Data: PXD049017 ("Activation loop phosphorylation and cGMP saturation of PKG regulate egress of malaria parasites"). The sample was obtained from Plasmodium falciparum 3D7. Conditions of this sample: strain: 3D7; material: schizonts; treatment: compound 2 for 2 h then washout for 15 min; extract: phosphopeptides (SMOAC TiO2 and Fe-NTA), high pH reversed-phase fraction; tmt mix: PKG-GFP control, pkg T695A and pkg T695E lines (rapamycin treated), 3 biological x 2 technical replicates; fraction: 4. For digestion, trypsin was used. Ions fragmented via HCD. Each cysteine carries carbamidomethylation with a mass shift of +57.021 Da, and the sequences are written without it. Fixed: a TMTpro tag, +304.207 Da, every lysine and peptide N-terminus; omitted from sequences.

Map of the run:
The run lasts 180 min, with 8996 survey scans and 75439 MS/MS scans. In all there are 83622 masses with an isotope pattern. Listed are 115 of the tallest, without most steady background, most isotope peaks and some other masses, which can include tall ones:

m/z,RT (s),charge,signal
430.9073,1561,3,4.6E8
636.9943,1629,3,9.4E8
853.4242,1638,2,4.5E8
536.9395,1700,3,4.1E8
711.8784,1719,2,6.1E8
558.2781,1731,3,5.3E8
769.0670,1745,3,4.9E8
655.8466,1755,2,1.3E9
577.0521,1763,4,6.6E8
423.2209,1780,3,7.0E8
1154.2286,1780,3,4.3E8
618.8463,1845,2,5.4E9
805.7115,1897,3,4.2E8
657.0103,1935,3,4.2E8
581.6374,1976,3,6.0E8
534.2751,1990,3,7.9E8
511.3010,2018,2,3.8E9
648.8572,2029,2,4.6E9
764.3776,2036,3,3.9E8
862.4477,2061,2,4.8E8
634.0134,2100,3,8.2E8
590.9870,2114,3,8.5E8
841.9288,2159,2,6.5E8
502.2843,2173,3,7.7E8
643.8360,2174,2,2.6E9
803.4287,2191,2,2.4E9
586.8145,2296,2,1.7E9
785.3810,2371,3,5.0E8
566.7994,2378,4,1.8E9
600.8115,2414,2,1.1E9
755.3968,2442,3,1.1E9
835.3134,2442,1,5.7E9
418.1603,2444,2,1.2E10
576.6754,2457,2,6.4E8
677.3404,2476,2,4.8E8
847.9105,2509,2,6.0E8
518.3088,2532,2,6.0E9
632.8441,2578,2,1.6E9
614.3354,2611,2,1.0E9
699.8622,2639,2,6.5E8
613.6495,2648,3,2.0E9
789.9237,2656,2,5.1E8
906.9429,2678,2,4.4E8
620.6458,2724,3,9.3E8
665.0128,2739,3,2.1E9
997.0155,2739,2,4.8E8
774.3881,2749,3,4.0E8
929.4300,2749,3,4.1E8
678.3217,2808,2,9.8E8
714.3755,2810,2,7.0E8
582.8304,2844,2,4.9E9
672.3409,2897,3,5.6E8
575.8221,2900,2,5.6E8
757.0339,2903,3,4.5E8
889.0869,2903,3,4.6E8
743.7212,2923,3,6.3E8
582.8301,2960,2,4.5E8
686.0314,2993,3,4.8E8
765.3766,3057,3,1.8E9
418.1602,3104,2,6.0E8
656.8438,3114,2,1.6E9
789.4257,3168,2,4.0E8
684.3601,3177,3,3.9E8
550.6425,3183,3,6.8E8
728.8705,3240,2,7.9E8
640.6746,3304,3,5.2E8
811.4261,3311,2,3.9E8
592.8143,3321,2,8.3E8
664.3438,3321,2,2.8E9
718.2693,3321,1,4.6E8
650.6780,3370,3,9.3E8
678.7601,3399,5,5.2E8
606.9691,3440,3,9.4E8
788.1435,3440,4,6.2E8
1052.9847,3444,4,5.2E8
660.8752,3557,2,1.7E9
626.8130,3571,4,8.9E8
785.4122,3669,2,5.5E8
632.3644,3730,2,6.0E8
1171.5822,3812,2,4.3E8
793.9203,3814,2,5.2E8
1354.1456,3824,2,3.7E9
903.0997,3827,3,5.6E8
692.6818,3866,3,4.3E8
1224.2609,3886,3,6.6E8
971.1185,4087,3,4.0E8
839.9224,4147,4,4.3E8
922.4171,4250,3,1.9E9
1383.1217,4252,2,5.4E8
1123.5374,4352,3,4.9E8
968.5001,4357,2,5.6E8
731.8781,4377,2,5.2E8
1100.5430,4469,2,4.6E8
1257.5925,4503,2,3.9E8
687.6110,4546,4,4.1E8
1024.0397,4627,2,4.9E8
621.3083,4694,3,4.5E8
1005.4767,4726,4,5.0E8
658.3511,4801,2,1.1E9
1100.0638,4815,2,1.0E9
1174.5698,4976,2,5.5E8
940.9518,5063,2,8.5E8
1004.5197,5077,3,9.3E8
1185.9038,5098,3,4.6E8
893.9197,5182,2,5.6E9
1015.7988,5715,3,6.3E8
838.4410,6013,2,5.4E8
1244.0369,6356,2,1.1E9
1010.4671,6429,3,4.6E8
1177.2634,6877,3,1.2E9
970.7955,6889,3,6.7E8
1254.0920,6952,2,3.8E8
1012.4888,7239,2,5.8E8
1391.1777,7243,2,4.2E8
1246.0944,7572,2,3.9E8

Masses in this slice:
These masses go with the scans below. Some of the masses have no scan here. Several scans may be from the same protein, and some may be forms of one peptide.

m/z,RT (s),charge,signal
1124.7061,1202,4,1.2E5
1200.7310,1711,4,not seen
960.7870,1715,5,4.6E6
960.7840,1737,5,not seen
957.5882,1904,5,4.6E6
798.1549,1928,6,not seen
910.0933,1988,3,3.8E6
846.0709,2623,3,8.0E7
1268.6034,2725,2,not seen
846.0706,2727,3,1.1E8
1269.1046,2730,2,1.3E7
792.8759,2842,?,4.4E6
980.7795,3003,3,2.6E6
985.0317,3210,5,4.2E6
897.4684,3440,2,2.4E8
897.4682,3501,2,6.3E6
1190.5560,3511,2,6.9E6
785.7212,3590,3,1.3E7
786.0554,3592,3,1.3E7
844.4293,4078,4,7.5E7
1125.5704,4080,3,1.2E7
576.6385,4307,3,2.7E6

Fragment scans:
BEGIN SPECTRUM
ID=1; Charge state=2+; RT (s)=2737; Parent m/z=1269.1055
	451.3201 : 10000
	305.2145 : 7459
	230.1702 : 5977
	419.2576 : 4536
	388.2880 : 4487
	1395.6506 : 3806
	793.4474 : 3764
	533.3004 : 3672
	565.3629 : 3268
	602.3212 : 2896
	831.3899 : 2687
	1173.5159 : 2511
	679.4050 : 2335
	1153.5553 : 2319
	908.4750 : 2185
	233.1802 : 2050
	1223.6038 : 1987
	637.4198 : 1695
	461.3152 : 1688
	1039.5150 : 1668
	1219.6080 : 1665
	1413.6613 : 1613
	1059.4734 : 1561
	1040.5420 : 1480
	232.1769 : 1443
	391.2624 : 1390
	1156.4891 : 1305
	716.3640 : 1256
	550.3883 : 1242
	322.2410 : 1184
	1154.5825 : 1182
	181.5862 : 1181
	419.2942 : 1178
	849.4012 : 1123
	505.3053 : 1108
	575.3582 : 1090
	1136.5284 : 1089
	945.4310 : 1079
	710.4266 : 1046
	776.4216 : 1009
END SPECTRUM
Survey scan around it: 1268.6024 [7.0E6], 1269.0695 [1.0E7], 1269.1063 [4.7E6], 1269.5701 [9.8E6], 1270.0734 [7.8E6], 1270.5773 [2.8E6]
Best match: RNYTSNNS[Phospho]GDYNESVK selected as M+1
Conf.: toss-up
Other contenders: RNYTSNNSGDY[Phospho]NESVK selected as M+1 (toss-up)
Positional isomers that this scan does not fully resolve.
Source protein: E3 ubiquitin-protein ligase CHIP (PF3D7_0707700, Q8IC12)
Identified fragments (best match): {"intact tag": 305.2145, "y1+": 451.3201, "b1+": 461.3152, "y2+": 550.3883, "b2+": 575.3582, "y3+": 637.4198, "a3+": 710.4266, "b6+": 1040.5420, "b7+": 1154.5825, "p-H3PO4++": 1219.6080, "b8-H3PO4+": 1223.6038, "b10-H3PO4+": 1395.6506}

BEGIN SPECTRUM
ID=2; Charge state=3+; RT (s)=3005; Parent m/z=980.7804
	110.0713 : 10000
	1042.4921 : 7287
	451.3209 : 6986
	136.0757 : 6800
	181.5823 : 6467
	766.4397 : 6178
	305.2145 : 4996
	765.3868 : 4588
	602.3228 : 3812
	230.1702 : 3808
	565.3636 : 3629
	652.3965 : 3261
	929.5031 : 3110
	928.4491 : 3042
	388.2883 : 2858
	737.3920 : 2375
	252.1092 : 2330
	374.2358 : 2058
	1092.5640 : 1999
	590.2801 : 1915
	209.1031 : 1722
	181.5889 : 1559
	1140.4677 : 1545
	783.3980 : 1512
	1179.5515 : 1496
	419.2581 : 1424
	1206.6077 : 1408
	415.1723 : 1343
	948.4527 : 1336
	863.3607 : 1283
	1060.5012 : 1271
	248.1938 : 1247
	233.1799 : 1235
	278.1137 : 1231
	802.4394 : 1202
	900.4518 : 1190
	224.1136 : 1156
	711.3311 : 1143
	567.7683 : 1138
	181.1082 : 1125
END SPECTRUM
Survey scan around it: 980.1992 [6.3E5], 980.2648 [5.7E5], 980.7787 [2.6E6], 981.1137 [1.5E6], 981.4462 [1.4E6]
Best match: S[Phospho]NNYYNHAGNNTNYYNSNK
Conf.: near certain
Source protein: E3 ubiquitin-protein ligase CHIP (PF3D7_0707700, Q8IC12)
Identified fragments: {"immonium H": 110.0713, "immonium Y": 136.0757, "HA-CO internal": 181.1082, "HA internal": 209.1031, "NH-CO internal": 224.1136, "NH internal": 252.1092, "NY internal": 278.1137, "intact tag": 305.2145, "YNH internal": 415.1723, "y1+": 451.3209, "y2+": 565.3636, "b7-H3PO4++": 590.2801, "b3-H3PO4+": 602.3228, "y3+": 652.3965, "b10-H3PO4++": 711.3311, "b4-H3PO4+": 765.3868, "y4+": 766.4397, "b4+": 863.3607, "b5-H3PO4+": 928.4491, "y5+": 929.5031, "b6-H3PO4+": 1042.4921, "y6+": 1092.5640, "b6+": 1140.4677, "b7-H3PO4+": 1179.5515, "y7+": 1206.6077}

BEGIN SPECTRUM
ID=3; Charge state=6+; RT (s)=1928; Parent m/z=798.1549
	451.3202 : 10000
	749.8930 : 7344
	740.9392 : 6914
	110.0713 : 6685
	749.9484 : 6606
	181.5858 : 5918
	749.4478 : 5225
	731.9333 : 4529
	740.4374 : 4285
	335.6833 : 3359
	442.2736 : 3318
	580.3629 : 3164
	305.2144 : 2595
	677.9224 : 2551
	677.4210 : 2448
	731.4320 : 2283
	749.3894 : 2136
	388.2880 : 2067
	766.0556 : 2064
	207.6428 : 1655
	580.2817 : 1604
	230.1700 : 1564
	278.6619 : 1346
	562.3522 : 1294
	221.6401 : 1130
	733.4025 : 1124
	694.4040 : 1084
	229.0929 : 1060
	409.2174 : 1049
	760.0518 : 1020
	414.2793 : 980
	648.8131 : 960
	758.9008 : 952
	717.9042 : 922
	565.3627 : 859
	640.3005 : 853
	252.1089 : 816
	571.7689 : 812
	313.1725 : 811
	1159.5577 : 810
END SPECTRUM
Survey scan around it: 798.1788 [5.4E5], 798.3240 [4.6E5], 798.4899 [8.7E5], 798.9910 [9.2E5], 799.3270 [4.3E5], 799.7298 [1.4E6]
Best match: HNNFNNNHMNNYNGHNNNNNDDDDNGDHS[Phospho]DNNNEK
Conf.: likely
Other contenders: HNNFNNNHMNNY[Phospho]NGHNNNNNDDDDNGDHSDNNNEK (long shot)
Positional isomers that this scan does not fully resolve.
Source protein: E3 ubiquitin-protein ligase CHIP (PF3D7_0707700, Q8IC12)
Identified fragments (best match): {"immonium H": 110.0713, "b1++": 221.6401, "b2++": 278.6619, "intact tag": 305.2144, "b3++": 335.6833, "b4++": 409.2174, "a1+": 414.2793, "b1+": 442.2736, "y1+": 451.3202, "y2-H2O+": 562.3522, "b7-NH3++": 571.7689, "b7++": 580.2817, "y2+": 580.3629, "b8-NH3++": 640.3005, "b8++": 648.8131, "y3+": 694.4040, "b7+": 1159.5577}

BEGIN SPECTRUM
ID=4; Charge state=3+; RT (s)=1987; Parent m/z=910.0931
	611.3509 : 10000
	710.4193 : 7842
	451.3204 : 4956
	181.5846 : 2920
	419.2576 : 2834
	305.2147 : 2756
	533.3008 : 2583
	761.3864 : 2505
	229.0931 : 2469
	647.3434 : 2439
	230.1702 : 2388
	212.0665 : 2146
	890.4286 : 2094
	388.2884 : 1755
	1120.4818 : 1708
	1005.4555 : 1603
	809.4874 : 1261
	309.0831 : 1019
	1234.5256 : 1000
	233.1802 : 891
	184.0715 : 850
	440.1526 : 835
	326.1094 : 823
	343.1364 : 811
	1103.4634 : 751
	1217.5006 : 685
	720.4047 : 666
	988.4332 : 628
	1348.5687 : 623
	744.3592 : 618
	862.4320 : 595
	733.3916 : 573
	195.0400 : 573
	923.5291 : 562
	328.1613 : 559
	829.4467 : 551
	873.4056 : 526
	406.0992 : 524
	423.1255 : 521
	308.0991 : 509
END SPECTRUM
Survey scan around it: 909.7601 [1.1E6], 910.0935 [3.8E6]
Best match: not identified

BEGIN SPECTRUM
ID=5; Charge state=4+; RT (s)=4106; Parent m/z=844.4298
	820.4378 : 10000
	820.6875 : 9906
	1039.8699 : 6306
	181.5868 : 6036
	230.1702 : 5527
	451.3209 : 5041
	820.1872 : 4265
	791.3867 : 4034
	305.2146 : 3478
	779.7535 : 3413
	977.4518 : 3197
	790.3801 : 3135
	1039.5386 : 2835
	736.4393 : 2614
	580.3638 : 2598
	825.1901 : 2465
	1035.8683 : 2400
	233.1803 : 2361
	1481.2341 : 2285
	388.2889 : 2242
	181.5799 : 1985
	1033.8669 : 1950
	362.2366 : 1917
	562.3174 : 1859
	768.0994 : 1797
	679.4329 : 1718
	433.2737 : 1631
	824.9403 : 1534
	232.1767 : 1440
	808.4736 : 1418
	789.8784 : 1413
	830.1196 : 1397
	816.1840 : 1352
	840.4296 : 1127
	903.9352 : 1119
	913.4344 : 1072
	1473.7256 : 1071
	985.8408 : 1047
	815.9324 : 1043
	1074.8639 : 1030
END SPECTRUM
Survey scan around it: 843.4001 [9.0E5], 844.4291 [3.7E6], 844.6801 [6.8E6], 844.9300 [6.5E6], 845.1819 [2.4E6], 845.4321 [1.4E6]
Best match: GAEGGDADNVRYS[Phospho]IDKTEEVEK
Conf.: near certain
Source protein: E3 ubiquitin-protein ligase CHIP (PF3D7_0707700, Q8IC12)
Identified fragments: {"intact tag": 305.2146, "b1+": 362.2366, "b2+": 433.2737, "y1+": 451.3209, "b3+": 562.3174, "y2+": 580.3638, "y3+": 679.4329, "b13-H3PO4++": 789.8784, "b6+": 791.3867, "y4+": 808.4736, "b15-H3PO4++": 903.9352, "b8+": 977.4518}

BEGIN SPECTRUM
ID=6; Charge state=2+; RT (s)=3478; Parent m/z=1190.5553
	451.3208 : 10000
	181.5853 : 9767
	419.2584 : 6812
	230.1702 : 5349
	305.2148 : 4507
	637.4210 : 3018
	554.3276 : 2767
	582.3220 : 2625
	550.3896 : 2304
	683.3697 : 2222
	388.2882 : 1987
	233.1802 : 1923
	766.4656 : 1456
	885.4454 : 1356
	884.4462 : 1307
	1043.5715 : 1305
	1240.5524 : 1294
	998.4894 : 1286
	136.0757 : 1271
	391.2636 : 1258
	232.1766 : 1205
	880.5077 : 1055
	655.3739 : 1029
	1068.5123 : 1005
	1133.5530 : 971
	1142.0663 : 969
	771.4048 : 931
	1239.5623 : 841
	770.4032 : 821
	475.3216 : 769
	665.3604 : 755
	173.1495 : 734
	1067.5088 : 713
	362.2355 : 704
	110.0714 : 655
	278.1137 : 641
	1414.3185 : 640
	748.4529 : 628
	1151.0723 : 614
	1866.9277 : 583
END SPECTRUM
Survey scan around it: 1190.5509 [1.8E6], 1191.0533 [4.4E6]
Best match: NYTSNNS[Phospho]GDYNESVK
Conf.: near certain
Source protein: E3 ubiquitin-protein ligase CHIP (PF3D7_0707700, Q8IC12)
Identified fragments: {"immonium Y": 136.0757, "YN internal": 278.1137, "intact tag": 305.2148, "a1+": 391.2636, "b1+": 419.2584, "y1+": 451.3208, "y2+": 550.3896, "a2+": 554.3276, "b2+": 582.3220, "y3+": 637.4210, "a3+": 655.3739, "b3-H2O+": 665.3604, "b3+": 683.3697, "y4-H2O+": 748.4529, "y4+": 766.4656, "b4+": 770.4032, "y5+": 880.5077, "b5+": 884.4462, "b5+ isotope": 885.4454, "b6+": 998.4894, "y6+": 1043.5715, "b7-H3PO4+": 1067.5088, "b9-H3PO4+": 1239.5623}

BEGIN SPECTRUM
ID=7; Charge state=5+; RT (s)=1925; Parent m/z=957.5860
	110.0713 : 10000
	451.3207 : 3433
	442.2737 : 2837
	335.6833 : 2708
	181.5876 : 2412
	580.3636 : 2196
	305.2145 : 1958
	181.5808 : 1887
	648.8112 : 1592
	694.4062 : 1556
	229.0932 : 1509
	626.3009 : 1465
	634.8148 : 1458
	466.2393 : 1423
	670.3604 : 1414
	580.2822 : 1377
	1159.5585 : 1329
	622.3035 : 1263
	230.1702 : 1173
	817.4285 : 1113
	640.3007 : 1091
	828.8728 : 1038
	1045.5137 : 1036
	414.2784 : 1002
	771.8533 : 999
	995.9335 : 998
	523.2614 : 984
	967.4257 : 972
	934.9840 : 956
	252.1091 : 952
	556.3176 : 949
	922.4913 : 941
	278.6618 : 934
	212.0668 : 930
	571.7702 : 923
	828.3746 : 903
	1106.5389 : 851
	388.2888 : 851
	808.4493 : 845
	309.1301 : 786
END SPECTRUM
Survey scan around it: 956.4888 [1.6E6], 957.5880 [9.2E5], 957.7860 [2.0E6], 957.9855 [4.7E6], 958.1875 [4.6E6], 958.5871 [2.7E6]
Best match: HNNFNNNHMNNYNGHNNNNNDDDDNGDHS[Phospho]DNNNEK
Conf.: very likely
Source protein: E3 ubiquitin-protein ligase CHIP (PF3D7_0707700, Q8IC12)
Identified fragments: {"immonium H": 110.0713, "NN internal": 229.0932, "NH internal": 252.1091, "b2++": 278.6618, "intact tag": 305.2145, "NGH internal": 309.1301, "b3++": 335.6833, "a1+": 414.2784, "b1+": 442.2737, "y1+": 451.3207, "b5++": 466.2393, "b6++": 523.2614, "b2+": 556.3176, "b7-NH3++": 571.7702, "b7++": 580.2822, "y2+": 580.3636, "y8-H3PO4++": 622.3035, "b8-NH3++": 640.3007, "b8++": 648.8112, "b3+": 670.3604, "y3+": 694.4062, "y4+": 808.4493, "b4+": 817.4285, "b11++": 828.3746, "b11++ isotope": 828.8728, "y5+": 922.4913, "b6+": 1045.5137, "y7-H3PO4+": 1106.5389, "b7+": 1159.5585}

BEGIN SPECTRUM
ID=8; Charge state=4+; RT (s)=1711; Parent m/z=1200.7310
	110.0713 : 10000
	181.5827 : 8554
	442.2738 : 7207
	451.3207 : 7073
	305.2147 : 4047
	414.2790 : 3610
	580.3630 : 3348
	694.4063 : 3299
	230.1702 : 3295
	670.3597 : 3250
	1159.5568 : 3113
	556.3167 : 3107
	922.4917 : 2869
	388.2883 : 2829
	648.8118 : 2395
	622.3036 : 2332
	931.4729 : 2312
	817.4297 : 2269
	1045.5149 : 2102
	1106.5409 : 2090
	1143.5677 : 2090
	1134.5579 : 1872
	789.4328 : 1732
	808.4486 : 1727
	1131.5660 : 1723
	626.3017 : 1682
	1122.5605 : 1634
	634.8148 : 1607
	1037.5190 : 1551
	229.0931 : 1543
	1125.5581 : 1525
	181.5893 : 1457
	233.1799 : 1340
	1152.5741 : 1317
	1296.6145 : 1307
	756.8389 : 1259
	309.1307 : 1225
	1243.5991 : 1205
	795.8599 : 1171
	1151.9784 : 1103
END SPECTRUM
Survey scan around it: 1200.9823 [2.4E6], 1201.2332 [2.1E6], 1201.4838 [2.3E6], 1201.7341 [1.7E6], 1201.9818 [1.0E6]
Compared with scan 7, this peptide measures about 16.00 Da heavier. The peaks in common include that scan's b6+, b7+, b8++, y1+, y2+, y3+, y4+ and y5+.
Best match: HNNFNNNHM[Oxidation]NNYNGHNNNNNDDDDNGDHS[Phospho]DNNNEK
Conf.: very likely
Source protein: E3 ubiquitin-protein ligase CHIP (PF3D7_0707700, Q8IC12)
Identified fragments: {"immonium H": 110.0713, "NN internal": 229.0931, "intact tag": 305.2147, "NGH internal": 309.1307, "a1+": 414.2790, "b1+": 442.2738, "y1+": 451.3207, "b2+": 556.3167, "y2+": 580.3630, "y8-H3PO4++": 622.3036, "b8++": 648.8118, "b3+": 670.3597, "y3+": 694.4063, "a4+": 789.4328, "y4+": 808.4486, "b4+": 817.4297, "y5+": 922.4917, "b5+": 931.4729, "y6+": 1037.5190, "b6+": 1045.5149, "y7-H3PO4+": 1106.5409, "a7+": 1131.5660, "b7+": 1159.5568, "y8-H3PO4+": 1243.5991, "b8+": 1296.6145}

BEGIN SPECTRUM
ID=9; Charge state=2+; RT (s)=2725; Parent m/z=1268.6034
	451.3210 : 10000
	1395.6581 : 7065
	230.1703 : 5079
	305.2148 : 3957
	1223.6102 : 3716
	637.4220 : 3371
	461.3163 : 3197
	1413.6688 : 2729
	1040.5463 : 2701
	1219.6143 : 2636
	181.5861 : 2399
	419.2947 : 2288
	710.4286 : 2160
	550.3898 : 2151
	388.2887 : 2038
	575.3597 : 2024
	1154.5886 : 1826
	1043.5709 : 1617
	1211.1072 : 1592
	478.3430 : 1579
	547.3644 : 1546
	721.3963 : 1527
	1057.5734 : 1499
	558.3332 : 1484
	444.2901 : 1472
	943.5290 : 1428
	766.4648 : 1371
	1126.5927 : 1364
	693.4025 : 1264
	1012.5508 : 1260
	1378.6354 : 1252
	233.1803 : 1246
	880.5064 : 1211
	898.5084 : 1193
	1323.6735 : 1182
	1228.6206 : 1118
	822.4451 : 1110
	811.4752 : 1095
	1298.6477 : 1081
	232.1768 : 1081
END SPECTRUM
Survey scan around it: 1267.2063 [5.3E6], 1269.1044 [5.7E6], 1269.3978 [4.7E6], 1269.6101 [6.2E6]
Relative to scan 6, the neutral mass is about 156.10 Da heavier. Shared peaks include scan 6's y1+, y2+, y3+, y4+, y5+ and y6+. Shifted by that mass: that scan's b1+ to 575.3597 (b2+ here), b5+ to 1040.5463 (b6+ here), b6+ to 1154.5886 (b7+ here).
Best match: RNYTSNNS[Phospho]GDYNESVK
Conf.: very likely
Source protein: E3 ubiquitin-protein ligase CHIP (PF3D7_0707700, Q8IC12)
Identified fragments: {"intact tag": 305.2148, "y1+": 451.3210, "b1+": 461.3163, "a2+": 547.3644, "y2+": 550.3898, "b2-NH3+": 558.3332, "b2+": 575.3597, "y3+": 637.4220, "a3+": 710.4286, "b3-NH3+": 721.3963, "y4+": 766.4648, "b4-NH3+": 822.4451, "y5+": 880.5064, "a6+": 1012.5508, "b6+": 1040.5463, "y6+": 1043.5709, "a7+": 1126.5927, "b7+": 1154.5886, "p-H3PO4++": 1219.6143, "b8-H3PO4+": 1223.6102, "b10-H3PO4+": 1395.6581}

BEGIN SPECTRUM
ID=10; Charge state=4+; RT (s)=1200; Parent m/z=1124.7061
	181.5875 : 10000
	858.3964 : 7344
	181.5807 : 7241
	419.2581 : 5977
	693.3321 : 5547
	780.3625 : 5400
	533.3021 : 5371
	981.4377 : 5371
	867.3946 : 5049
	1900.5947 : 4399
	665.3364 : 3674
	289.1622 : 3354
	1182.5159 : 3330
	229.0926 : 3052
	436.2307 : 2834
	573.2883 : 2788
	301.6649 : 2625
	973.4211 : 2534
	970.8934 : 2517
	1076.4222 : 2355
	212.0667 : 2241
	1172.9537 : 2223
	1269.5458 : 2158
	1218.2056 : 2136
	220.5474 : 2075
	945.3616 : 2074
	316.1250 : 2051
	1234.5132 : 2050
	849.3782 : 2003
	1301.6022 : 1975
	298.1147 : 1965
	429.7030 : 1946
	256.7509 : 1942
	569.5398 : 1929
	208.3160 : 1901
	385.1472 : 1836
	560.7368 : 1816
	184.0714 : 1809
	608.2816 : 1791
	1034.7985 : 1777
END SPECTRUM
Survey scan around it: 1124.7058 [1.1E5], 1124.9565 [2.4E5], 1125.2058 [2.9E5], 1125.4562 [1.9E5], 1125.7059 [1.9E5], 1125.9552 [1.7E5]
Best match: NNCSSNNSSNNNSSSNNNNNNGNNSDNHNNDNGNHFNR
Conf.: very likely
Source protein: E3 ubiquitin-protein ligase CHIP (PF3D7_0707700, Q8IC12)
Identified fragments: {"NN internal": 229.0926, "y2+": 289.1622, "SNN-H2O internal": 298.1147, "SNN internal": 316.1250, "b1+": 419.2581, "y7++": 429.7030, "y3+": 436.2307, "b2+": 533.3021, "y4+": 573.2883, "a3+": 665.3364, "b3+": 693.3321, "b4+": 780.3625, "b5-H2O+": 849.3782, "y7+": 858.3964, "b5+": 867.3946, "y8+": 973.4211, "b6+": 981.4377, "y29+++": 1076.4222, "b8+": 1182.5159, "b9+": 1269.5458}

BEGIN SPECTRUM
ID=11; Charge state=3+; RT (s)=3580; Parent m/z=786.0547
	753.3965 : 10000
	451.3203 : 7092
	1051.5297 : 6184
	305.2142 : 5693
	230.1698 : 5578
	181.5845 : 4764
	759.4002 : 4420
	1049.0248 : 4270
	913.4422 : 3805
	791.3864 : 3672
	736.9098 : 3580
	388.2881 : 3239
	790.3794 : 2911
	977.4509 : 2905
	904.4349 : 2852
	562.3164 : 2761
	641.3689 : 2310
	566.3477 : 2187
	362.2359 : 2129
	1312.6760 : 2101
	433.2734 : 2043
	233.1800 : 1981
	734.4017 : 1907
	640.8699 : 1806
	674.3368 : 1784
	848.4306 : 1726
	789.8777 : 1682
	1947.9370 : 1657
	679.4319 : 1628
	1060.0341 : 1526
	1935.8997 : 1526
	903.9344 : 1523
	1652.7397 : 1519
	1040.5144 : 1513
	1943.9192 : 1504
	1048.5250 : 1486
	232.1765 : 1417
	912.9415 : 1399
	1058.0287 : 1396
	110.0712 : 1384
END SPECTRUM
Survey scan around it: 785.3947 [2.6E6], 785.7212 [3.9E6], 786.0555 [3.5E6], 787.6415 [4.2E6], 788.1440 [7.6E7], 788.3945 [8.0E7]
Best match: GAEGGDADNVRYS[Phospho]IDK selected as M+1
Conf.: near certain
Source protein: E3 ubiquitin-protein ligase CHIP (PF3D7_0707700, Q8IC12)
Identified fragments: {"intact tag": 305.2142, "b1+": 362.2359, "b2+": 433.2734, "y1+": 451.3203, "b3+": 562.3164, "y2+": 566.3477, "y8-H3PO4++": 640.8699, "y8-H3PO4++ isotope": 641.3689, "y3+": 679.4319, "b13-H3PO4++": 789.8777, "b13-H3PO4++ isotope": 790.3794, "b6+": 791.3864, "y13-H3PO4++": 848.4306, "b15-H3PO4++": 903.9344, "b15-H3PO4++ isotope": 904.4349, "b8+": 977.4509}

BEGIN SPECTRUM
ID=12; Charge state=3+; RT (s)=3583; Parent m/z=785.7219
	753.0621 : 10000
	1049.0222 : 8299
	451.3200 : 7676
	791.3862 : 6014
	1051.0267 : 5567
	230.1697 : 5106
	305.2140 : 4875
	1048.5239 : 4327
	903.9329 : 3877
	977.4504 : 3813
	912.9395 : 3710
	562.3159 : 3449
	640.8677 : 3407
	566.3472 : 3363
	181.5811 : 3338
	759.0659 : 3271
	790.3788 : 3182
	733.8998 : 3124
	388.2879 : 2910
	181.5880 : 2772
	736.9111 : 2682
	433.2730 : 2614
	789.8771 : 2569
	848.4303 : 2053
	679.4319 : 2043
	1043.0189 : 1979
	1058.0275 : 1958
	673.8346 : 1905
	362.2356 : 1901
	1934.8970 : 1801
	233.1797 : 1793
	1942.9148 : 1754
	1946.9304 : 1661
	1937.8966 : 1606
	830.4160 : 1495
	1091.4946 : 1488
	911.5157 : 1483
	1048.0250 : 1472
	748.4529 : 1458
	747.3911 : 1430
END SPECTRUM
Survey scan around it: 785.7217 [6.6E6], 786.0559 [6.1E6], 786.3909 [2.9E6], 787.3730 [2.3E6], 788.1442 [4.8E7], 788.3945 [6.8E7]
Compared with scan 5, the neutral mass is about 1019.55 Da lighter. Shared peaks include scan 5's b1+, b2+, b3+, b6+, b8+ and y1+.
Best match: GAEGGDADNVRYS[Phospho]IDK
Conf.: near certain
Source protein: E3 ubiquitin-protein ligase CHIP (PF3D7_0707700, Q8IC12)
Identified fragments: {"intact tag": 305.2140, "b1+": 362.2356, "b2+": 433.2730, "y1+": 451.3200, "b3+": 562.3159, "y2+": 566.3472, "y8-H3PO4++": 640.8677, "b11++": 673.8346, "y3+": 679.4319, "y10-H3PO4++": 733.8998, "y4-H3PO4+": 748.4529, "p-H3PO4+++": 753.0621, "b13-H3PO4++": 789.8771, "b13-H3PO4++ isotope": 790.3788, "b6+": 791.3862, "y13-H3PO4++": 848.4303, "b15-H3PO4++": 903.9329, "y5-H3PO4+": 911.5157, "b8+": 977.4504, "b9+": 1091.4946}

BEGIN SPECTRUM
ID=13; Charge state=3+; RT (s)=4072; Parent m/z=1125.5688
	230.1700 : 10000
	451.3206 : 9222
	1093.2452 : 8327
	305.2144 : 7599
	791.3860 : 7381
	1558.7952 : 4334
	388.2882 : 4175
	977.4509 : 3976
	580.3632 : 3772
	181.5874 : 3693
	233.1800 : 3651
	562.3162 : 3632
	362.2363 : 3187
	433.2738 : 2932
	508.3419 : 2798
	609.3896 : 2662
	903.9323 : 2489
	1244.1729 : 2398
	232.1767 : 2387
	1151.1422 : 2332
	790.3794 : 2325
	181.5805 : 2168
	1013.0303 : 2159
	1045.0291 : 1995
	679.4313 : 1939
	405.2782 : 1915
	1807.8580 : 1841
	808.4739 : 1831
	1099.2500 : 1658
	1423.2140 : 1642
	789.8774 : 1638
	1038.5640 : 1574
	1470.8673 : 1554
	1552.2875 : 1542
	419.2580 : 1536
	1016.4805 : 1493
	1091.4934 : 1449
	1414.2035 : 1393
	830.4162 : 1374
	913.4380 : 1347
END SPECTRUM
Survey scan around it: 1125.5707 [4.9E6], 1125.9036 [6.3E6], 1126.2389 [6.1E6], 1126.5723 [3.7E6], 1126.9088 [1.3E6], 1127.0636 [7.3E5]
Same neutral mass as scan 5, at another charge. Recurring here: that scan's b2+, b3+, b6+, b8+, y1+, y2+, y3+ and y4+.
Best match: GAEGGDADNVRYS[Phospho]IDKTEEVEK
Conf.: near certain
Source protein: E3 ubiquitin-protein ligase CHIP (PF3D7_0707700, Q8IC12)
Identified fragments: {"intact tag": 305.2144, "b1+": 362.2363, "a2+": 405.2782, "b2+": 433.2738, "y1+": 451.3206, "b3+": 562.3162, "y2+": 580.3632, "y3+": 679.4313, "b13-H3PO4++": 789.8774, "b13-H3PO4++ isotope": 790.3794, "b6+": 791.3860, "y4+": 808.4739, "b15-H3PO4++": 903.9323, "b8+": 977.4509, "y6+": 1038.5640, "b9+": 1091.4934, "y7+": 1470.8673}

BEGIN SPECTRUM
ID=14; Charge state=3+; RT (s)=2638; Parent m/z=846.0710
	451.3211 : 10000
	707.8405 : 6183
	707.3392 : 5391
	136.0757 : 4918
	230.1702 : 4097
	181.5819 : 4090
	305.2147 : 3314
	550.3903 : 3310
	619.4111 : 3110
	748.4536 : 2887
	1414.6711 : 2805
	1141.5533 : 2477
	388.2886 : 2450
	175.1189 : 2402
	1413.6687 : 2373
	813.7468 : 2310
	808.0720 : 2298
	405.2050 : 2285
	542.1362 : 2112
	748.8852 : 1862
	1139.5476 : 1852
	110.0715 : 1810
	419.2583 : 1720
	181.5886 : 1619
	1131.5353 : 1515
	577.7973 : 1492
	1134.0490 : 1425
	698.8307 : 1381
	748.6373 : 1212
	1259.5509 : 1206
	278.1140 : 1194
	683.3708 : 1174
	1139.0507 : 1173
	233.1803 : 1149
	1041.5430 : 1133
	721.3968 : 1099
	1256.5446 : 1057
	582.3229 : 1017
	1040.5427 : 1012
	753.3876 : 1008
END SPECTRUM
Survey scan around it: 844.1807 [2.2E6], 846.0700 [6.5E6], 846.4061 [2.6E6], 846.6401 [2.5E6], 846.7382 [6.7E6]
The same neutral mass as scan 9, at another charge. A modification may sit on another residue here, which would move the fragments between the two sites. Shared peaks include scan 9's b6+, y1+ and y2+.
Best match: RNYTSNNSGDYNES[Phospho]VK
Conf.: very likely
Source protein: E3 ubiquitin-protein ligase CHIP (PF3D7_0707700, Q8IC12)
Identified fragments: {"immonium Y": 136.0757, "intact tag": 305.2147, "y1+": 451.3211, "y2+": 550.3903, "b7++": 577.7973, "y3-H3PO4+": 619.4111, "b10-NH3++": 698.8307, "b10++": 707.3392, "b10++ isotope": 707.8405, "b3-NH3+": 721.3968, "y4-H3PO4+": 748.4536, "b6+": 1040.5427, "b6+ isotope": 1041.5430, "b10+": 1413.6687, "b10+ isotope": 1414.6711}

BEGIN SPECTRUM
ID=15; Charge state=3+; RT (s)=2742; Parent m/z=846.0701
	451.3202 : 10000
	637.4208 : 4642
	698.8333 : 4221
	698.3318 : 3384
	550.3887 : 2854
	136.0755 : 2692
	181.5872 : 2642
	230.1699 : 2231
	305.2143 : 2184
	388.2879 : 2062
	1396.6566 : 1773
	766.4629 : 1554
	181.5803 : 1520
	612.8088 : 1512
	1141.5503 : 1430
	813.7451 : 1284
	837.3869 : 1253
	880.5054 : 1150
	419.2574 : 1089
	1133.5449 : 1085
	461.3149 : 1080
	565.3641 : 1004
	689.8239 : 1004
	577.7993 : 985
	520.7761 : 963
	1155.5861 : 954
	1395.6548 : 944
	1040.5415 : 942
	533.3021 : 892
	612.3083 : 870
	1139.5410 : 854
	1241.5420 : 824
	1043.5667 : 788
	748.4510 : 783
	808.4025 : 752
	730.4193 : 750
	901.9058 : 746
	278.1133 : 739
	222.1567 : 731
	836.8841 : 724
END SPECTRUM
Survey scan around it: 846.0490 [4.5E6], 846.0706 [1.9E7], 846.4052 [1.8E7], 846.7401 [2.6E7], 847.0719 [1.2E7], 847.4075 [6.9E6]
Same precursor as scan 14, but 2 min later. A modification may sit on another residue here, which would move the fragments between the two sites. Recurring here: that scan's b6+, b7++, y1+ and y2+.
Best match: RNYTSNNS[Phospho]GDYNESVK
Conf.: near certain
Source protein: E3 ubiquitin-protein ligase CHIP (PF3D7_0707700, Q8IC12)
Identified fragments: {"immonium Y": 136.0755, "NY internal": 278.1133, "intact tag": 305.2143, "y1+": 451.3202, "b1+": 461.3149, "b6++": 520.7761, "y2+": 550.3887, "b7++": 577.7993, "b8-H3PO4++": 612.3083, "y3+": 637.4208, "b10-H3PO4++": 698.3318, "b10-H3PO4++ isotope": 698.8333, "y4-H2O+": 748.4510, "y4+": 766.4629, "b12-H3PO4++": 836.8841, "b12-H3PO4++ isotope": 837.3869, "y5+": 880.5054, "b6+": 1040.5415, "y6+": 1043.5667, "b10-H3PO4+": 1395.6548}

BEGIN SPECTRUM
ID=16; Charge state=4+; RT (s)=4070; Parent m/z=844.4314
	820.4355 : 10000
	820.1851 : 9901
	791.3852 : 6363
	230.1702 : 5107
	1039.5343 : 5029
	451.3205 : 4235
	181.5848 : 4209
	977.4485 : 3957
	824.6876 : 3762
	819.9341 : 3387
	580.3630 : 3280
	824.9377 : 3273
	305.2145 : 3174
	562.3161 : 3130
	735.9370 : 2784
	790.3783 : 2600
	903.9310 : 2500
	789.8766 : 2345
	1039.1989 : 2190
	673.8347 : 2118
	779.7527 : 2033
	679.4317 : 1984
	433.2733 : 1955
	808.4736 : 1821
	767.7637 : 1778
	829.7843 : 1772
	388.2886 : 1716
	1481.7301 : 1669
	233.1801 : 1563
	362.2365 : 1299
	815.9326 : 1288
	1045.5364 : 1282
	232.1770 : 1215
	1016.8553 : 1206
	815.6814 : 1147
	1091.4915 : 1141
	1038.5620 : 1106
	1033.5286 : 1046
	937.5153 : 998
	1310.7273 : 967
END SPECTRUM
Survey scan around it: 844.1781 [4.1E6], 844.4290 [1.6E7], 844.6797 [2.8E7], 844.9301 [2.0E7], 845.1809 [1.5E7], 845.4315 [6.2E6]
Same precursor as scan 5. Shared peaks include that scan's b2+, b3+, b6+, b8+, y1+, y2+, y3+ and y4+.
Best match: GAEGGDADNVRYS[Phospho]IDKTEEVEK
Conf.: near certain
Source protein: E3 ubiquitin-protein ligase CHIP (PF3D7_0707700, Q8IC12)
Identified fragments: {"intact tag": 305.2145, "b1+": 362.2365, "b2+": 433.2733, "y1+": 451.3205, "b3+": 562.3161, "y2+": 580.3630, "b11++": 673.8347, "y3+": 679.4317, "y7++": 735.9370, "b13-H3PO4++": 789.8766, "b13-H3PO4++ isotope": 790.3783, "b6+": 791.3852, "y4+": 808.4736, "p-H3PO4++++": 819.9341, "p-H3PO4++++ isotope": 820.1851, "p-H3PO4++++ 2nd isotope": 820.4355, "b15-H3PO4++": 903.9310, "y5+": 937.5153, "b8+": 977.4485, "y6+": 1038.5620, "b9+": 1091.4915}

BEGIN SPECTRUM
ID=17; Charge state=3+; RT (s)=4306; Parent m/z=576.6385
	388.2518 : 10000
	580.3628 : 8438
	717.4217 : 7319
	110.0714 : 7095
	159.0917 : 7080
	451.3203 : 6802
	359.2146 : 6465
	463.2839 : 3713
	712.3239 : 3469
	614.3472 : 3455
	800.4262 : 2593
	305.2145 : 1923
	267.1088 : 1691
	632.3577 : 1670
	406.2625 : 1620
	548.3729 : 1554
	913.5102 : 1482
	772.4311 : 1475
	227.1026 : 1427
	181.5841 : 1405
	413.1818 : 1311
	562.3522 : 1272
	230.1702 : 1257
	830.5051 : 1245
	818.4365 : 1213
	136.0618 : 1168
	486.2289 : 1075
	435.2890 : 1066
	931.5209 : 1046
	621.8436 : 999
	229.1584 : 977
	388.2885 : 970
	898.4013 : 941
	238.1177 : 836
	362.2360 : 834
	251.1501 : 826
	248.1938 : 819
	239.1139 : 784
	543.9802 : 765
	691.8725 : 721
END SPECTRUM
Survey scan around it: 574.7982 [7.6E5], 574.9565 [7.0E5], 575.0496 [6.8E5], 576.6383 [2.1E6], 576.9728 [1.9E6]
Best match: T[Phospho]PEWIHEK
Conf.: near certain
Source protein: Falcilysin (FLN, Q76NL8)
Identified fragments: {"immonium H": 110.0714, "immonium W": 159.0917, "PE internal": 227.1026, "HE-CO internal": 239.1139, "IH internal": 251.1501, "HE internal": 267.1088, "intact tag": 305.2145, "y3++": 359.2146, "PEW internal": 413.1818, "y1+": 451.3203, "b1+": 486.2289, "p-H3PO4+++": 543.9802, "y2-H2O+": 562.3522, "y2+": 580.3628, "b3-H3PO4+": 614.3472, "y7++": 621.8436, "b3+": 712.3239, "y3+": 717.4217, "b4-H3PO4+": 800.4262, "y4+": 830.5051, "b4+": 898.4013, "b5-H3PO4+": 913.5102}

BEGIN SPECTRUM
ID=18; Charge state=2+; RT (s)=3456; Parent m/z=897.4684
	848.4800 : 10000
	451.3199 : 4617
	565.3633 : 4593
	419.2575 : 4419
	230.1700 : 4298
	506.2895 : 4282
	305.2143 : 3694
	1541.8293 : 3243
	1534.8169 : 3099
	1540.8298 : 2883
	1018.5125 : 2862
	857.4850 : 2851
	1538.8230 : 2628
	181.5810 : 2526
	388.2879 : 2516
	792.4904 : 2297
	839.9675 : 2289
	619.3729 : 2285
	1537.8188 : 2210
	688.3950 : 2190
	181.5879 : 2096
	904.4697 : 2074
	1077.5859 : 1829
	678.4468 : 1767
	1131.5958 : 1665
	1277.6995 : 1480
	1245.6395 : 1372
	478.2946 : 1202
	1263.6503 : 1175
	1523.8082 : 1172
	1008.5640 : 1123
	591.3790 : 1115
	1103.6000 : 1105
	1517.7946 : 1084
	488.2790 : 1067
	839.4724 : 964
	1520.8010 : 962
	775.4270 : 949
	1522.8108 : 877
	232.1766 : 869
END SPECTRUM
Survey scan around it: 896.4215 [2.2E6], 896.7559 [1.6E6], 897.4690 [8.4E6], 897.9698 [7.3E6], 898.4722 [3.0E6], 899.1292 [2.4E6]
Best match: NSIS[Phospho]SENLNK
Conf.: near certain
Source protein: E3 ubiquitin-protein ligase CHIP (PF3D7_0707700, Q8IC12)
Identified fragments: {"intact tag": 305.2143, "b1+": 419.2575, "y1+": 451.3199, "a2+": 478.2946, "b2-H2O+": 488.2790, "b2+": 506.2895, "y2+": 565.3633, "a3+": 591.3790, "b3+": 619.3729, "y3+": 678.4468, "b4-H3PO4+": 688.3950, "b5-H3PO4+": 775.4270, "y4+": 792.4904, "p-H3PO4++": 848.4800, "b6-H3PO4+": 904.4697, "y6+": 1008.5640, "b7-H3PO4+": 1018.5125, "y7-H3PO4+": 1077.5859, "b8-H3PO4+": 1131.5958, "b9-H3PO4+": 1245.6395, "y9-H3PO4+": 1277.6995}

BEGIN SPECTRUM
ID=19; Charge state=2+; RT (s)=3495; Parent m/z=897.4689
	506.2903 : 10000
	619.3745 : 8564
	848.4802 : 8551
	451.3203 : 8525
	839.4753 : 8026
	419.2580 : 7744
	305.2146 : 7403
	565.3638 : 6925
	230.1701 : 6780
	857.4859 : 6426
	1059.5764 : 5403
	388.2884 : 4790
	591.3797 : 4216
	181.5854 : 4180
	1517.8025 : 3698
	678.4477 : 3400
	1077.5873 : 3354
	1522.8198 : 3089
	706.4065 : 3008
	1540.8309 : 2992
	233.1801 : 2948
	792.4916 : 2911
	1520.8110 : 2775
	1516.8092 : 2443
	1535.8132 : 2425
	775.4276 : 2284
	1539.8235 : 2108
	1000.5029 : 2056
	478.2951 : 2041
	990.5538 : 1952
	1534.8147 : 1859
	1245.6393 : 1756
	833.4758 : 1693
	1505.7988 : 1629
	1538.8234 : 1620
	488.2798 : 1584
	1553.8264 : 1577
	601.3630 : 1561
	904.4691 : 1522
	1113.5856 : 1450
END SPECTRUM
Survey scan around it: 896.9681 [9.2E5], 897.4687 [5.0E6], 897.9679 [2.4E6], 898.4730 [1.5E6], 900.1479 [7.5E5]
The same precursor as scan 18. A modification may sit on another residue here, which would move the fragments between the two sites. Shared peaks include that scan's b1+, b2+, b3+, y1+, y2+, y3+ and y4+.
Best match: NSISS[Phospho]ENLNK
Conf.: near certain
Source protein: E3 ubiquitin-protein ligase CHIP (PF3D7_0707700, Q8IC12)
Identified fragments: {"intact tag": 305.2146, "b1+": 419.2580, "y1+": 451.3203, "a2+": 478.2951, "b2-H2O+": 488.2798, "b2+": 506.2903, "y2+": 565.3638, "a3+": 591.3797, "b3-H2O+": 601.3630, "b3+": 619.3745, "y3+": 678.4477, "b4+": 706.4065, "b5-H3PO4+": 775.4276, "y4+": 792.4916, "p-H3PO4++": 848.4802, "b6-H3PO4+": 904.4691, "y6-H3PO4+": 990.5538, "y7-H3PO4+": 1077.5873, "b9-H3PO4+": 1245.6393}

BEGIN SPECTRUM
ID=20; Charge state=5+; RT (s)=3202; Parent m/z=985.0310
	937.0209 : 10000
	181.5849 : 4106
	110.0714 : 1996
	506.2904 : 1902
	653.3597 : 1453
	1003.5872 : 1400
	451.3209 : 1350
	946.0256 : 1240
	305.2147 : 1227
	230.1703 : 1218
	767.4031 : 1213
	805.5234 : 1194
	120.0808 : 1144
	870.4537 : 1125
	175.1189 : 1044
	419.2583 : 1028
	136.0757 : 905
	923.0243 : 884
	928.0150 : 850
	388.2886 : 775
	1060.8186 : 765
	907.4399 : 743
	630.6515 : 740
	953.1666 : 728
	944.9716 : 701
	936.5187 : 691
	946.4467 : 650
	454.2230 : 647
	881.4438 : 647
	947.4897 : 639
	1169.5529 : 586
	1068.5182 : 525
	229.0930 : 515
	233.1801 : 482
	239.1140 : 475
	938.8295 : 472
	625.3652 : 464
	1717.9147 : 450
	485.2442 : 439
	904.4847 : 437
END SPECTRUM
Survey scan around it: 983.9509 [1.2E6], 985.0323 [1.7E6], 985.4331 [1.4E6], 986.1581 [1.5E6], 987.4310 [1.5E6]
Best match: NSFNNSSNLQHTYNNNYNQYDHKNS[Phospho]NDS[Phospho]YTRNER
Conf.: long shot
Other contenders: NSFNNSSNLQHT[Phospho]YNNNYNQYDHKNSNDS[Phospho]YTRNER (long shot); NSFNNSSNLQHTYNNNYNQY[Phospho]DHKNSNDS[Phospho]YTRNER (long shot); NSFNNSSNLQHTYNNNYNQYDHKNS[Phospho]NDSYT[Phospho]RNER (long shot)
Positional isomers that this scan does not fully resolve.
Source protein: E3 ubiquitin-protein ligase CHIP (PF3D7_0707700, Q8IC12), if the peptide is right
Identified fragments (best match): {"immonium H": 110.0714, "immonium F": 120.0808, "immonium Y": 136.0757, "y1+": 175.1189, "intact tag": 305.2147, "b1+": 419.2583, "y7-H3PO4++": 454.2230, "b2+": 506.2904, "a3+": 625.3652, "b3+": 653.3597, "b4+": 767.4031, "b5+": 881.4438, "y7-H3PO4+": 907.4399, "b8+": 1169.5529}

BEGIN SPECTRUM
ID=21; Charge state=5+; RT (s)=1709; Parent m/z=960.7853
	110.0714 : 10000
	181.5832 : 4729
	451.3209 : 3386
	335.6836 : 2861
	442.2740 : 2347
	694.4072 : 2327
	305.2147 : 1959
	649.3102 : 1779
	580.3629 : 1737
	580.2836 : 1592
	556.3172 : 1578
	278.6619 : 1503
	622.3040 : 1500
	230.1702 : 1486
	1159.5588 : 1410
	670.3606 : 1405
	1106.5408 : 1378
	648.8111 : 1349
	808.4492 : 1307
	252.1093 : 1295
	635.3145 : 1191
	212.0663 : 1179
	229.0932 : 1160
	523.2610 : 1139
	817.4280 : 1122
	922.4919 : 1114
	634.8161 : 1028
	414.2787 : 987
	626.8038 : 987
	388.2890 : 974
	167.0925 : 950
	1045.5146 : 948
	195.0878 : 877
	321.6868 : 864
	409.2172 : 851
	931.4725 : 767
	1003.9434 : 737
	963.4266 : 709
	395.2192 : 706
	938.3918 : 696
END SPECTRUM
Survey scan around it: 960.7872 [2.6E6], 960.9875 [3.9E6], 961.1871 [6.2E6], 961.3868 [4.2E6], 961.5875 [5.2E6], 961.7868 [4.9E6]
The same neutral mass as scan 8, at another charge and at about the same time. Recurring here: scan 8's b6+, b7+, b8++, y1+, y2+, y3+, y4+ and y5+.
Best match: HNNFNNNHM[Oxidation]NNYNGHNNNNNDDDDNGDHS[Phospho]DNNNEK
Conf.: very likely
Source protein: E3 ubiquitin-protein ligase CHIP (PF3D7_0707700, Q8IC12)
Identified fragments: {"immonium H": 110.0714, "GH-CO internal": 167.0925, "GH internal": 195.0878, "NN internal": 229.0932, "NH internal": 252.1093, "b2++": 278.6619, "intact tag": 305.2147, "b3++": 335.6836, "b4++": 409.2172, "a1+": 414.2787, "b1+": 442.2740, "y1+": 451.3209, "b6++": 523.2610, "b2+": 556.3172, "b7++": 580.2836, "y2+": 580.3629, "y8-H3PO4++": 622.3040, "b8++": 648.8111, "b8++ isotope": 649.3102, "b3+": 670.3606, "y3+": 694.4072, "y4+": 808.4492, "b4+": 817.4280, "y5+": 922.4919, "b5+": 931.4725, "b6+": 1045.5146, "y7-H3PO4+": 1106.5408, "b7+": 1159.5588}

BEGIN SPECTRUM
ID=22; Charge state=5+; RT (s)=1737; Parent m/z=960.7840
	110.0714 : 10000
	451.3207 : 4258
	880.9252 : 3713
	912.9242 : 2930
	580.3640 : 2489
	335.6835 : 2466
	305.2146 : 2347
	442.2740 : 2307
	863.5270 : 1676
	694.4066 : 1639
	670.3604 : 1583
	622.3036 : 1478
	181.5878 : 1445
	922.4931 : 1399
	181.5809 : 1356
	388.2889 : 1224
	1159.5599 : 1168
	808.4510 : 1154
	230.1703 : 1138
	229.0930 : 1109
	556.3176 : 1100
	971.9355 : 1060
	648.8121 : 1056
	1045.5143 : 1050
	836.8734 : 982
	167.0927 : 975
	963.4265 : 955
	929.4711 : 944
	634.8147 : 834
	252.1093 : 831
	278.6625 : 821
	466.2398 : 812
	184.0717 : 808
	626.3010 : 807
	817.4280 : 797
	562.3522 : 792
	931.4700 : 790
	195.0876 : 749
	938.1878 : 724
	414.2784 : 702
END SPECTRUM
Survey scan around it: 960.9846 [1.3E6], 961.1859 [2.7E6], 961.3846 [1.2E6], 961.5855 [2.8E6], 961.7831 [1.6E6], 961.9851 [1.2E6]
Same precursor as scan 21 and at about the same time. Shared peaks include that scan's b6+, b7+, b8++, y1+, y2+, y3+, y4+ and y5+.
Best match: HNNFNNNHM[Oxidation]NNYNGHNNNNNDDDDNGDHS[Phospho]DNNNEK
Conf.: very likely
Source protein: E3 ubiquitin-protein ligase CHIP (PF3D7_0707700, Q8IC12)
Identified fragments: {"immonium H": 110.0714, "GH-CO internal": 167.0927, "GH internal": 195.0876, "NN internal": 229.0930, "NH internal": 252.1093, "b2++": 278.6625, "intact tag": 305.2146, "b3++": 335.6835, "a1+": 414.2784, "b1+": 442.2740, "y1+": 451.3207, "b5++": 466.2398, "b2+": 556.3176, "y2-H2O+": 562.3522, "y2+": 580.3640, "y8-H3PO4++": 622.3036, "b8++": 648.8121, "b3+": 670.3604, "y3+": 694.4066, "y4+": 808.4510, "b4+": 817.4280, "y5+": 922.4931, "b5+": 931.4700, "b6+": 1045.5143, "b7+": 1159.5599}

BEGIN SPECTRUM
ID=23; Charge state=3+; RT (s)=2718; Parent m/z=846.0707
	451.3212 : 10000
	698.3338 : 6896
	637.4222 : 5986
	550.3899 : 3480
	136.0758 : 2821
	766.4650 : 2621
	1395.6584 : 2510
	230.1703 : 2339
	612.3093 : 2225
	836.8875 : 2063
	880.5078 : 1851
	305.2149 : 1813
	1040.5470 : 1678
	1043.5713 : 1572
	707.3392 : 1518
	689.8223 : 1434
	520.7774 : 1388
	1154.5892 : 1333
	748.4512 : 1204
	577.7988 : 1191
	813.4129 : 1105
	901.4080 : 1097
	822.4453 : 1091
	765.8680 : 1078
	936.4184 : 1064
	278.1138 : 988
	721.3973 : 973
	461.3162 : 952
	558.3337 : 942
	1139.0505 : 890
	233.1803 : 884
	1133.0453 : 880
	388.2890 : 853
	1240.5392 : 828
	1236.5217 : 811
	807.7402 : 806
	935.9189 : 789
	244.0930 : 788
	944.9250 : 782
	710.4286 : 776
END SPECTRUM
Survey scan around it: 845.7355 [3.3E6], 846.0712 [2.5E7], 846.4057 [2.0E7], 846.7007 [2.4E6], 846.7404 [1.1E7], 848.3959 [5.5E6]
Same precursor as scan 14. A modification may sit on another residue here, which would move the fragments between the two sites. Recurring here: scan 14's b6+, b7++, y1+ and y2+.
Best match: RNYTSNNS[Phospho]GDYNESVK
Conf.: near certain
Source protein: E3 ubiquitin-protein ligase CHIP (PF3D7_0707700, Q8IC12)
Identified fragments: {"immonium Y": 136.0758, "NE internal": 244.0930, "NY internal": 278.1138, "intact tag": 305.2149, "y1+": 451.3212, "b1+": 461.3162, "b6++": 520.7774, "y2+": 550.3899, "b2-NH3+": 558.3337, "b7++": 577.7988, "b8-H3PO4++": 612.3093, "y3+": 637.4222, "b10-H3PO4++": 698.3338, "a3+": 710.4286, "b3-NH3+": 721.3973, "y4-H2O+": 748.4512, "y4+": 766.4650, "p-H3PO4+++": 813.4129, "b4-NH3+": 822.4453, "b12-H3PO4++": 836.8875, "y5+": 880.5078, "b13-H3PO4++": 901.4080, "b14-H3PO4++": 944.9250, "b6+": 1040.5470, "y6+": 1043.5713, "b7+": 1154.5892, "b10-H3PO4+": 1395.6584}

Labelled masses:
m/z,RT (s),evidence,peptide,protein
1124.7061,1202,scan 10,NNCSSNNSSNNNSSSNNNNNNGNNSDNHNNDNGNHFNR,E3 ubiquitin-protein ligase CHIP (Q8IC12)
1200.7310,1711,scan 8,HNNFNNNHM[Oxidation]NNYNGHNNNNNDDDDNGDHS[Phospho]DNNNEK,E3 ubiquitin-protein ligase CHIP (Q8IC12)
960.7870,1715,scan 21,HNNFNNNHM[Oxidation]NNYNGHNNNNNDDDDNGDHS[Phospho]DNNNEK,E3 ubiquitin-protein ligase CHIP (Q8IC12)
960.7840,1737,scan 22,HNNFNNNHM[Oxidation]NNYNGHNNNNNDDDDNGDHS[Phospho]DNNNEK,E3 ubiquitin-protein ligase CHIP (Q8IC12)
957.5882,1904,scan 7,HNNFNNNHMNNYNGHNNNNNDDDDNGDHS[Phospho]DNNNEK,E3 ubiquitin-protein ligase CHIP (Q8IC12)
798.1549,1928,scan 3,HNNFNNNHMNNYNGHNNNNNDDDDNGDHS[Phospho]DNNNEK (site uncertain),E3 ubiquitin-protein ligase CHIP (Q8IC12)
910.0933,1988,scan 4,not assigned,-
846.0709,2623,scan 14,RNYTSNNSGDYNES[Phospho]VK,E3 ubiquitin-protein ligase CHIP (Q8IC12)
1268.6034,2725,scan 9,RNYTSNNS[Phospho]GDYNESVK,E3 ubiquitin-protein ligase CHIP (Q8IC12)
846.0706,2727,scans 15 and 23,RNYTSNNS[Phospho]GDYNESVK,E3 ubiquitin-protein ligase CHIP (Q8IC12)
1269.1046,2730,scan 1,RNYTSNNS[Phospho]GDYNESVK selected as M+1 (site uncertain),E3 ubiquitin-protein ligase CHIP (Q8IC12)
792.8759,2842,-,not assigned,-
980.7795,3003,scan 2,S[Phospho]NNYYNHAGNNTNYYNSNK,E3 ubiquitin-protein ligase CHIP (Q8IC12)
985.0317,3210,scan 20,NSFNNSSNLQHTYNNNYNQYDHKNS[Phospho]NDS[Phospho]YTRNER (only a guess),"E3 ubiquitin-protein ligase CHIP (Q8IC12), if the peptide is right"
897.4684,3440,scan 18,NSIS[Phospho]SENLNK,E3 ubiquitin-protein ligase CHIP (Q8IC12)
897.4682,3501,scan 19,NSISS[Phospho]ENLNK,E3 ubiquitin-protein ligase CHIP (Q8IC12)
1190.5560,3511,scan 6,NYTSNNS[Phospho]GDYNESVK,E3 ubiquitin-protein ligase CHIP (Q8IC12)
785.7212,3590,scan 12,GAEGGDADNVRYS[Phospho]IDK,E3 ubiquitin-protein ligase CHIP (Q8IC12)
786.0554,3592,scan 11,GAEGGDADNVRYS[Phospho]IDK selected as M+1,E3 ubiquitin-protein ligase CHIP (Q8IC12)
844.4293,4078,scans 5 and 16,GAEGGDADNVRYS[Phospho]IDKTEEVEK,E3 ubiquitin-protein ligase CHIP (Q8IC12)
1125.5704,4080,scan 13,GAEGGDADNVRYS[Phospho]IDKTEEVEK,E3 ubiquitin-protein ligase CHIP (Q8IC12)
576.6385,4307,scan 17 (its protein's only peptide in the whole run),T[Phospho]PEWIHEK,FLN (rests on one peptide)

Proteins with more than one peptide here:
- Scans 1, 2, 3, 5, 6, 7, 8, 9, 10, 11, 12, 13, 14, 15, 16, 18, 19, 21, 22 and 23: 8 peptides of E3 ubiquitin-protein ligase CHIP (PF3D7_0707700, Q8IC12). These scans cover residues 249-321, 615-659 and 664-685 of its 961 residues. Scan 20 may belong here too.